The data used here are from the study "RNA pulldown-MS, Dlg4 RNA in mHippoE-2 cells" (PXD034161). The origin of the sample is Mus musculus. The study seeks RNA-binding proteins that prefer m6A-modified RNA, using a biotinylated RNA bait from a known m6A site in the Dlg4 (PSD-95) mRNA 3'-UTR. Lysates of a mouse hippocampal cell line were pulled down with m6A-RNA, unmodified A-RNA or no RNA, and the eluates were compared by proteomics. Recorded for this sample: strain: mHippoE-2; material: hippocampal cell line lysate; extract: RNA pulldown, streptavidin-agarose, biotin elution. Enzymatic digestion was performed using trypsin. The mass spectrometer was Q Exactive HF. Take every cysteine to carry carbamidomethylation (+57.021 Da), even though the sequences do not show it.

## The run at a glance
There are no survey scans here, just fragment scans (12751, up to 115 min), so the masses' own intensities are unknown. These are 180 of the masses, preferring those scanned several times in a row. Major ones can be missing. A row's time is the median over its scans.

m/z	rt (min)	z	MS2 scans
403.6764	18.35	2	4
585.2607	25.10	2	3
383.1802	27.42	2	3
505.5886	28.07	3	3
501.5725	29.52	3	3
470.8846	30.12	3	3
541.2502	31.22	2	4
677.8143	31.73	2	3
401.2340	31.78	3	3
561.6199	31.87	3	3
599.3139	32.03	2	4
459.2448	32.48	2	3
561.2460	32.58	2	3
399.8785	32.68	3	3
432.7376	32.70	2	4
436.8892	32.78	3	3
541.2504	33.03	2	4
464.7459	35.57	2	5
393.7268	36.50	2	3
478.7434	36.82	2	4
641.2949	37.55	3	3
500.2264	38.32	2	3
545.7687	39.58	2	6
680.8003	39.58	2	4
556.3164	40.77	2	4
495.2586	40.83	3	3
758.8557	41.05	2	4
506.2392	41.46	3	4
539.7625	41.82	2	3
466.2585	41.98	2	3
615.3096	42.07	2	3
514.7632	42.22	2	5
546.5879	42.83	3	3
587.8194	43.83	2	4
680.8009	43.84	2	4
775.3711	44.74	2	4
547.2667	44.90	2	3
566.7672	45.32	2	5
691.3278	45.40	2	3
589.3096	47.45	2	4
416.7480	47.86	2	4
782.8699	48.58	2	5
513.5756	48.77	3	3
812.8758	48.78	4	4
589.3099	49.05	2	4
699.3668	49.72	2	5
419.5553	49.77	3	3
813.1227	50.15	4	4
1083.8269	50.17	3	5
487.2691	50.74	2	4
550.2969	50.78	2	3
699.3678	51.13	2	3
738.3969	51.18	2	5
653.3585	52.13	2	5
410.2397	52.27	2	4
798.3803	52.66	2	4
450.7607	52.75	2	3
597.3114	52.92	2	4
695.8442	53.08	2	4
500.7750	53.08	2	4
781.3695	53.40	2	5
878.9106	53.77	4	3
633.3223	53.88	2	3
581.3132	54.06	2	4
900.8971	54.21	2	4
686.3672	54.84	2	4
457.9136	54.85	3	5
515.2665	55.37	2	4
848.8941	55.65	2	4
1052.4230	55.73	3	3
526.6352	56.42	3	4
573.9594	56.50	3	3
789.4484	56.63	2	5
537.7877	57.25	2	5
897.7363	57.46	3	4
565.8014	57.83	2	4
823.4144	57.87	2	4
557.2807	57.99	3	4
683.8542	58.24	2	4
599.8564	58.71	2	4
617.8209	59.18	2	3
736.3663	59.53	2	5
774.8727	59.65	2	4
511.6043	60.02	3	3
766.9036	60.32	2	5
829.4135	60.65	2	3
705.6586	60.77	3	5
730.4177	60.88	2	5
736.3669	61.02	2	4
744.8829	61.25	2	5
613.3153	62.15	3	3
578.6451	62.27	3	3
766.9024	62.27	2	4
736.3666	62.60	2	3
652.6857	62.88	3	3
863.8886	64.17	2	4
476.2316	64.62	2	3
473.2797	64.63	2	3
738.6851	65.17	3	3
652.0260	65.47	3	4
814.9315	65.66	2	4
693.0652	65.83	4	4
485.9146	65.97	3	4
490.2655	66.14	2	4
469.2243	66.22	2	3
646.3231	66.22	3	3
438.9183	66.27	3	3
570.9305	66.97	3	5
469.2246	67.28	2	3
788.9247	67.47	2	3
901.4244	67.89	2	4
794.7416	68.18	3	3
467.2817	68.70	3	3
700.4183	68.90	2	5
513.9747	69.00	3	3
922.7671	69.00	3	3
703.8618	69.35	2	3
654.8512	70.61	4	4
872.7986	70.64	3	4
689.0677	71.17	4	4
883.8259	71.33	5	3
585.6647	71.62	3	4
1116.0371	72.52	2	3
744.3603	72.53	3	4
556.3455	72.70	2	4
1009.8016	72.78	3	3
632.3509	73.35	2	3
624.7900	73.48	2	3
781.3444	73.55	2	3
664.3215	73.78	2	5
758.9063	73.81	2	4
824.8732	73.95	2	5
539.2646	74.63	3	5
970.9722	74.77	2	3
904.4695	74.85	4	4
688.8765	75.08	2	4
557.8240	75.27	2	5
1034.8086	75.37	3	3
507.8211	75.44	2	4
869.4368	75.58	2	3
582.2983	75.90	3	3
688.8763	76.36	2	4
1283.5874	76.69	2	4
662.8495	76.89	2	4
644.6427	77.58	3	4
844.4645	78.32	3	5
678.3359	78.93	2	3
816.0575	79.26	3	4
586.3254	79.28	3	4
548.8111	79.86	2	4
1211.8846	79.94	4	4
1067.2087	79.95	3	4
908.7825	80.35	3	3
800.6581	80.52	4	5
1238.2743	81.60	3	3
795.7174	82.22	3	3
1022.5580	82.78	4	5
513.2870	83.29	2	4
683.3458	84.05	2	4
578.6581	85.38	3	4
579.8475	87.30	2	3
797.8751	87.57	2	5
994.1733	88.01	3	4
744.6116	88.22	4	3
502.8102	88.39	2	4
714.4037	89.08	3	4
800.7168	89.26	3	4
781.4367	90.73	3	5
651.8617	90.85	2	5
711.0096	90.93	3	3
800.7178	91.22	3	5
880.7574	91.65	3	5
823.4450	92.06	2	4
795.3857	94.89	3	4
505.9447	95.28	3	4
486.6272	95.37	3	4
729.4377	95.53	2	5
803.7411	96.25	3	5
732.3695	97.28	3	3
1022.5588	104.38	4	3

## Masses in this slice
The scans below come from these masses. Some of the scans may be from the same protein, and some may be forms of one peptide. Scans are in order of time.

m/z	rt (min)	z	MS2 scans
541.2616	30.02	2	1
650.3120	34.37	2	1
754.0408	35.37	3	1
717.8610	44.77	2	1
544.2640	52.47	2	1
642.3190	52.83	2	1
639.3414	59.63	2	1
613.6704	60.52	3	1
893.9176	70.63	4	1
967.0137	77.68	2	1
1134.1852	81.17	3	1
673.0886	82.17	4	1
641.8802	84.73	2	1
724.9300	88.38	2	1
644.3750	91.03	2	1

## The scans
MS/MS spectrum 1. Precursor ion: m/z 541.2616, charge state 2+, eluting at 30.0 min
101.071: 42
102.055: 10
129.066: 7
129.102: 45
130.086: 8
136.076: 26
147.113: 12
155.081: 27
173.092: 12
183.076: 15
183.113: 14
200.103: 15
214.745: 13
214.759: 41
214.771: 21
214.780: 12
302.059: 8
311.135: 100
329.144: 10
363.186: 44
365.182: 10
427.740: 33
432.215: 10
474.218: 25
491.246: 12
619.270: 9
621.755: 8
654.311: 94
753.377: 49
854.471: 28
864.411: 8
Best candidate: EAQVYQSEK (firm)
Ion assignments: {"101.071": "imm(Q)", "102.055": "a1", "129.102": "y1-H2O", "130.086": "y1-NH3", "136.076": "imm(Y)", "147.113": "y1", "173.092": "a2", "183.076": "b2-H2O", "200.103": "int(AQ)", "311.135": "b3-H2O", "329.144": "b3", "363.186": "y3", "432.215": "y7-H2O²⁺", "474.218": "y4-NH3", "491.246": "y4", "654.311": "y5", "753.377": "y6", "864.411": "y7-NH3"}

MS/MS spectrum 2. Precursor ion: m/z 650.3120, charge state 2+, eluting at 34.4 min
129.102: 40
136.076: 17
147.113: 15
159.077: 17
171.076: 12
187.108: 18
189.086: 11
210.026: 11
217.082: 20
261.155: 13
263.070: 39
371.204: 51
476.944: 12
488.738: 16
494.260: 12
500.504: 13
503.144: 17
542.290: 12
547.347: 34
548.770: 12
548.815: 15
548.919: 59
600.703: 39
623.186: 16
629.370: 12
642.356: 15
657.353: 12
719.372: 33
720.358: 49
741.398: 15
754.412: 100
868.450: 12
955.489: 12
Best candidate: TDTNNPGPEINK (firm)
Ion assignments: {"129.102": "y1-H2O", "147.113": "y1", "189.086": "a2", "217.082": "b2", "261.155": "y2", "494.260": "int(PGPEI)", "657.353": "y6", "754.412": "y7", "868.450": "y8"}

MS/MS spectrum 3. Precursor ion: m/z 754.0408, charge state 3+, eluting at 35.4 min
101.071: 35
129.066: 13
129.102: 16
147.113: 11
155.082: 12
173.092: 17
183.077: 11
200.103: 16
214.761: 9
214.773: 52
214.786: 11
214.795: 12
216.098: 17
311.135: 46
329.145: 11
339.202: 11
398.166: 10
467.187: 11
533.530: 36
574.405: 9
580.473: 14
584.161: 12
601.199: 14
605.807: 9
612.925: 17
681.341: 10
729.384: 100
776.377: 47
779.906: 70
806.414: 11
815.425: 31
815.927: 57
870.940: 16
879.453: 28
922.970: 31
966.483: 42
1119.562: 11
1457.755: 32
Best candidate: EAQSSQATPLQTNKPGSSEATK (good)
Ion assignments: {"101.071": "imm(Q)", "129.102": "y1-H2O", "147.113": "y1", "155.082": "int(PG)", "173.092": "a2", "183.077": "b2-H2O", "200.103": "int(AQ)", "216.098": "int(QS)", "311.135": "b3-H2O", "329.145": "b3", "339.202": "int(PLQ)", "398.166": "b4-H2O", "729.384": "y14²⁺", "776.377": "y8", "779.906": "y15²⁺", "806.414": "y16-H2O²⁺", "815.425": "y16²⁺", "815.927": "y16²⁺ iso1", "870.940": "y17-NH3²⁺", "879.453": "y17²⁺", "922.970": "y18²⁺", "966.483": "y19²⁺", "1119.562": "y11", "1457.755": "y14"}

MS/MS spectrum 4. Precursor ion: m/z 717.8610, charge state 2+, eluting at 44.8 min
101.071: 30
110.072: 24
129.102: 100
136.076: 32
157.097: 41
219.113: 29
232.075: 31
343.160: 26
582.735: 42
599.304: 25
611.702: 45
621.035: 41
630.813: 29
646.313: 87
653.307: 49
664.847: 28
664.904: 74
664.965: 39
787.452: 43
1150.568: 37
Best candidate: GVQTDM[+15.9949]PIITSEK (good)
Ion assignments: {"101.071": "imm(Q)", "129.102": "a2", "157.097": "b2", "630.813": "y11-H2O²⁺", "787.452": "y7", "1150.568": "y10"}

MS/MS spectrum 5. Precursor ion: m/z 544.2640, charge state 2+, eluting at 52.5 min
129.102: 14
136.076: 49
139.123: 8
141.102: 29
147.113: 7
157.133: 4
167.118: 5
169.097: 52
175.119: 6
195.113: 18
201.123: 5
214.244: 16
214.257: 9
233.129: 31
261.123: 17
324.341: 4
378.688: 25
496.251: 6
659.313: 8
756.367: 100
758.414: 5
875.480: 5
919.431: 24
Best candidate: APYPYFSSR (firm)
Ion assignments: {"136.076": "imm(Y)", "141.102": "a2", "169.097": "b2", "175.119": "y1", "233.129": "int(PY-CO)", "261.123": "int(PY)", "378.688": "y6²⁺", "496.251": "y4", "659.313": "y5", "756.367": "y6", "919.431": "y7"}

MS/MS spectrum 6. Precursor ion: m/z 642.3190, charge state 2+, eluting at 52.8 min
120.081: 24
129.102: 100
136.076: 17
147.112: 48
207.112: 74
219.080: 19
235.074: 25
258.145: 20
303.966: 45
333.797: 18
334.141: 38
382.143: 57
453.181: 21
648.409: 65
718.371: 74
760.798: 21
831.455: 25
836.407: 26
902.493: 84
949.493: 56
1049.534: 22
Best candidate: SFM[+15.9949]ALSQDIQK (firm)
Ion assignments: {"120.081": "imm(F)", "129.102": "y1-H2O", "147.112": "y1", "207.112": "a2", "219.080": "int(M[+15.9949]A)", "258.145": "y2-NH3", "382.143": "b3", "453.181": "b4", "718.371": "y6", "831.455": "y7", "902.493": "y8", "1049.534": "y9"}

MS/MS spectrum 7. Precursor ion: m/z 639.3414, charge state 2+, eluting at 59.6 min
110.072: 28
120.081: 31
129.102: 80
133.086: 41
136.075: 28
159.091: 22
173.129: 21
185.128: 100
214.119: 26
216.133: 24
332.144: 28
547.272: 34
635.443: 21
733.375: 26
Best candidate: LAVNFSVSKPSE (good)
Ion assignments: {"120.081": "imm(F)", "185.128": "b2", "214.119": "int(VN)", "216.133": "int(SK)", "332.144": "y3", "547.272": "y5", "733.375": "y7"}

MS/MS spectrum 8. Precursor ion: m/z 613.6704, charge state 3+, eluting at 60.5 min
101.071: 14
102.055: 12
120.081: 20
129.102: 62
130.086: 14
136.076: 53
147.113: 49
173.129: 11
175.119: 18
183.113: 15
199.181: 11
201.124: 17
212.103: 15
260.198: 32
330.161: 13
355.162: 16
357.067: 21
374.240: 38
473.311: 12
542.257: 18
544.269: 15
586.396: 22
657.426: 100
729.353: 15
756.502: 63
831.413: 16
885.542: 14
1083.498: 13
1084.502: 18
Best candidate: KENTAQGPGAEVALVGGLK (firm)
Ion assignments: {"101.071": "imm(Q)", "102.055": "imm(E)", "129.102": "y1-H2O", "130.086": "y1-NH3", "147.113": "y1", "212.103": "int(GPG)", "260.198": "y2", "355.162": "b3-NH3", "374.240": "y4", "473.311": "y5", "542.257": "b11²⁺", "544.269": "b5", "586.396": "y6", "657.426": "y7", "729.353": "b7", "756.502": "y8", "885.542": "y9", "1083.498": "b11"}

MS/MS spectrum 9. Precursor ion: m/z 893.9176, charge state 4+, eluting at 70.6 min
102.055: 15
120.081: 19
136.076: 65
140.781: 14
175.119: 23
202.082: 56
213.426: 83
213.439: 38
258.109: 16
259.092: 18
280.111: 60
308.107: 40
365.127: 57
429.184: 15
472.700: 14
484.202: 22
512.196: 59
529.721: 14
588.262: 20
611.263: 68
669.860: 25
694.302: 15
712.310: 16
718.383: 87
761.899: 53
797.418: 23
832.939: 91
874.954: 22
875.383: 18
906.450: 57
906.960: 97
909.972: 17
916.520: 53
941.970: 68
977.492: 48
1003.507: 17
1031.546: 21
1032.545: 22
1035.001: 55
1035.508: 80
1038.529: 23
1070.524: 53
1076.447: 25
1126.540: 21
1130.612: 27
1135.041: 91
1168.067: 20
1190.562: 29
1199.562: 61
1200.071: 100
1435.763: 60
Best candidate: CFGFVTYSNVEEADAAM[+15.9949]AASPHAVDGNTVELKR (firm)
Ion assignments: {"102.055": "imm(E)", "120.081": "imm(F)", "136.076": "imm(Y)", "175.119": "y1", "202.082": "int(SN)", "258.109": "int(ADA)", "259.092": "int(EE)", "280.111": "a2", "308.107": "b2", "365.127": "b3", "484.202": "a4", "512.196": "b4", "611.263": "b5", "669.860": "y12²⁺", "694.302": "b6-H2O", "712.310": "b6", "718.383": "y13²⁺", "761.899": "y14²⁺", "797.418": "y15²⁺", "832.939": "y16²⁺", "875.383": "b7", "906.450": "y17²⁺", "906.960": "y17²⁺ iso1", "909.972": "y18-CH4SO²⁺", "916.520": "y8", "941.970": "y18²⁺", "977.492": "y19²⁺", "1031.546": "y9", "1032.545": "y9 iso1", "1035.001": "y20²⁺", "1035.508": "y20²⁺ iso1", "1038.529": "y21-CH4SO²⁺", "1070.524": "y21²⁺", "1076.447": "b9", "1126.540": "y22-NH3²⁺", "1130.612": "y10", "1135.041": "y22²⁺", "1190.562": "y23-H2O²⁺", "1199.562": "y23²⁺", "1200.071": "y23²⁺ iso1", "1435.763": "y13"}

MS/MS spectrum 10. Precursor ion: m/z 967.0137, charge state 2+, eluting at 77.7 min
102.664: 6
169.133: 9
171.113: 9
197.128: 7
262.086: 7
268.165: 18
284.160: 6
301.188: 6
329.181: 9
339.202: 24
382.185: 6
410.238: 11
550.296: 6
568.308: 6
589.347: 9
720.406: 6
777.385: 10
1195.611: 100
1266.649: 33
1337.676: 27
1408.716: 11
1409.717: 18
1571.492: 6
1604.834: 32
Best candidate: AVGTPVAAAPSSSFTPGFLR (good)
Ion assignments: {"169.133": "int(PV-CO)", "171.113": "b2", "197.128": "int(PV)", "268.165": "int(PVA)", "301.188": "a4", "329.181": "b4", "339.202": "int(PVAA)", "410.238": "int(PVAAA)", "589.347": "y5", "720.406": "b9-H2O", "1195.611": "y11", "1266.649": "y12", "1337.676": "y13", "1408.716": "y14", "1409.717": "y14 iso1", "1604.834": "y16"}

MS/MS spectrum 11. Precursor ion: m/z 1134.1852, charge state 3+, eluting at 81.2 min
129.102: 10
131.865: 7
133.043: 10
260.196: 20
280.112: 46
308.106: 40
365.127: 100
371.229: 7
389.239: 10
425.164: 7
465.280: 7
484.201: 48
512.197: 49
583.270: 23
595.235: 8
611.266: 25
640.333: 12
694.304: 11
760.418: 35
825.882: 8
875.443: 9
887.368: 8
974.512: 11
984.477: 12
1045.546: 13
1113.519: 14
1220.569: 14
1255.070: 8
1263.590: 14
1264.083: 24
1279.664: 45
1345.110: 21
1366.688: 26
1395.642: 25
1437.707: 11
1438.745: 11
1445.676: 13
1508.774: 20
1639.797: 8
Relative to scan 9, this peptide measures about 172.11 Da lighter. The peaks in common include that scan's b2, b3, b4 and b5. Shifted by that mass, divided by the ion's charge: that scan's y21²⁺ to 984.477 (y20²⁺ here), y23²⁺ to 1113.519 (y22²⁺ here).
Best candidate: CFGFVTYSNVEEADAAMAASPHAVDGNTVELK (firm)
Ion assignments: {"129.102": "y1-H2O", "133.043": "a1", "260.196": "y2", "280.112": "a2", "308.106": "b2", "365.127": "b3", "371.229": "y3-H2O", "389.239": "y3", "484.201": "a4", "512.197": "b4", "583.270": "a5", "611.266": "b5", "640.333": "y12²⁺", "694.304": "b6-H2O", "760.418": "y7", "875.443": "y8", "974.512": "y9", "984.477": "y20²⁺", "1045.546": "y10", "1113.519": "y22²⁺", "1255.070": "y25-NH3²⁺", "1263.590": "y25²⁺", "1264.083": "y25²⁺ iso1", "1279.664": "y12", "1345.110": "y26²⁺", "1366.688": "y13", "1395.642": "y27²⁺", "1508.774": "y15", "1639.797": "y16"}

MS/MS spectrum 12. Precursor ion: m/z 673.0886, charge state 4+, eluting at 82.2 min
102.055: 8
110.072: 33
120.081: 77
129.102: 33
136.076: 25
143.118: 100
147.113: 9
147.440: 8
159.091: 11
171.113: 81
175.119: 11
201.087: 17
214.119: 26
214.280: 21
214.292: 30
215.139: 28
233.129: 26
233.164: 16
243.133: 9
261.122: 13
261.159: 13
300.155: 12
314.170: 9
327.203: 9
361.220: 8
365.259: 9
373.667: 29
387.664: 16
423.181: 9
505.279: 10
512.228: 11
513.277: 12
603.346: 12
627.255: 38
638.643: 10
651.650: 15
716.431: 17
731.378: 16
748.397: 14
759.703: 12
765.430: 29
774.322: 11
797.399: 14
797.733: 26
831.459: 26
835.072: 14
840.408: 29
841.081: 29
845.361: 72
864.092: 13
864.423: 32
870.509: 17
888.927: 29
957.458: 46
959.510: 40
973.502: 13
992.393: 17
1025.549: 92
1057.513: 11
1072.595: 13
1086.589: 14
Best candidate: no peptide assigned

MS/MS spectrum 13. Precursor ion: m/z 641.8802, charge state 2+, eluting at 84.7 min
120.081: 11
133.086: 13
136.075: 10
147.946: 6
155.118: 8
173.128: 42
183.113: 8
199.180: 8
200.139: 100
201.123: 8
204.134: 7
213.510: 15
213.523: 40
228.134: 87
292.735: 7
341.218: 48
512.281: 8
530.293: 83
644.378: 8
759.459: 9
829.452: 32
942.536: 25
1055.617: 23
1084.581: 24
Best candidate: NIIIWLPTGAGK (good)
Ion assignments: {"200.139": "a2", "204.134": "y2", "228.134": "b2", "341.218": "b3", "512.281": "y6-H2O", "530.293": "y6", "829.452": "y8", "942.536": "y9", "1055.617": "y10"}

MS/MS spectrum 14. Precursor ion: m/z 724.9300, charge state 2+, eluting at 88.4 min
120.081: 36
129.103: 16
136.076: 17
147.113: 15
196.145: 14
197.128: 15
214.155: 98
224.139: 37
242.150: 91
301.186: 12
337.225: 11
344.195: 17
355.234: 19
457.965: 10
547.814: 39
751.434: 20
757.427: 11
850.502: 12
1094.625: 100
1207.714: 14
Best candidate: QILPFVYQTIVK (good)
Ion assignments: {"120.081": "imm(F)", "129.103": "y1-H2O", "136.076": "imm(Y)", "147.113": "y1", "214.155": "a2", "224.139": "b2-H2O", "242.150": "b2", "337.225": "b3-H2O", "344.195": "int(PFV)", "355.234": "b3", "547.814": "y9²⁺", "751.434": "y6", "850.502": "y7", "1094.625": "y9", "1207.714": "y10"}

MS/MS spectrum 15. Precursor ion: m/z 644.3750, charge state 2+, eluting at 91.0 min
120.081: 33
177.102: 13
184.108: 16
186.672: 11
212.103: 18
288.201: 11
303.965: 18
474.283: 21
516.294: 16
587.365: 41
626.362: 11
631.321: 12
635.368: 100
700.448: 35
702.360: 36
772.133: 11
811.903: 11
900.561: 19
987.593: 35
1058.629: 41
Best candidate: QTASSLLLWLR (firm)
Ion assignments: {"212.103": "b2-H2O", "288.201": "y2", "474.283": "y3", "587.365": "y4", "635.368": "parent-H2O²⁺", "700.448": "y5", "900.561": "y7", "987.593": "y8", "1058.629": "y9"}

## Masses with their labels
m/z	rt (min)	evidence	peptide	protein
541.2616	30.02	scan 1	EAQVYQSEK	Cep170
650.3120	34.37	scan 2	TDTNNPGPEINK	Helz
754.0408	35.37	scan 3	EAQSSQATPLQTNKPGSSEATK	Xrn1
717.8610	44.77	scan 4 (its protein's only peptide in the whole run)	GVQTDM[+15.9949]PIITSEK	Tsen2 (rests on one peptide)
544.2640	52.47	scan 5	APYPYFSSR	Angel2
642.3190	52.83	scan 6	SFM[+15.9949]ALSQDIQK	Caprin1
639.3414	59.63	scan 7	LAVNFSVSKPSE	Xrn1
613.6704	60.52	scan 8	KENTAQGPGAEVALVGGLK	Angel2
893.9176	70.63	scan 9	CFGFVTYSNVEEADAAM[+15.9949]AASPHAVDGNTVELKR	Hnrnpa0
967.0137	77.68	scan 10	AVGTPVAAAPSSSFTPGFLR	Zfp36l2
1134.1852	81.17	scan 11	CFGFVTYSNVEEADAAMAASPHAVDGNTVELK	Hnrnpa0
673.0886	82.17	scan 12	not assigned	-
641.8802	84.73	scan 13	NIIIWLPTGAGK	Dhx58
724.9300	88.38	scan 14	QILPFVYQTIVK	Xrn1
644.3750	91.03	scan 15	QTASSLLLWLR	Dhx58

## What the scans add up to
- Scans 3, 7 and 14: 3 peptides of 5'-3' exoribonuclease 1 (Xrn1, P97789). These scans cover residues 823-834, 1637-1658 and 1708-1719 of its 1719 residues.
- Scans 5 and 8: 2 peptides of Protein angel homolog 2 (Angel2, Q8K1C0). These scans cover residues 64-72 and 487-505 of its 544 residues.
- Scans 9 and 11: 2 peptides of Heterogeneous nuclear ribonucleoprotein A0 (Hnrnpa0, Q9CX86). These scans cover residues 49-81 of its 305 residues.
- Scans 13 and 15: 2 peptides of ATP-dependent RNA helicase DHX58 (Dhx58, Q99J87). These scans cover residues 19-30 and 378-388 of its 678 residues.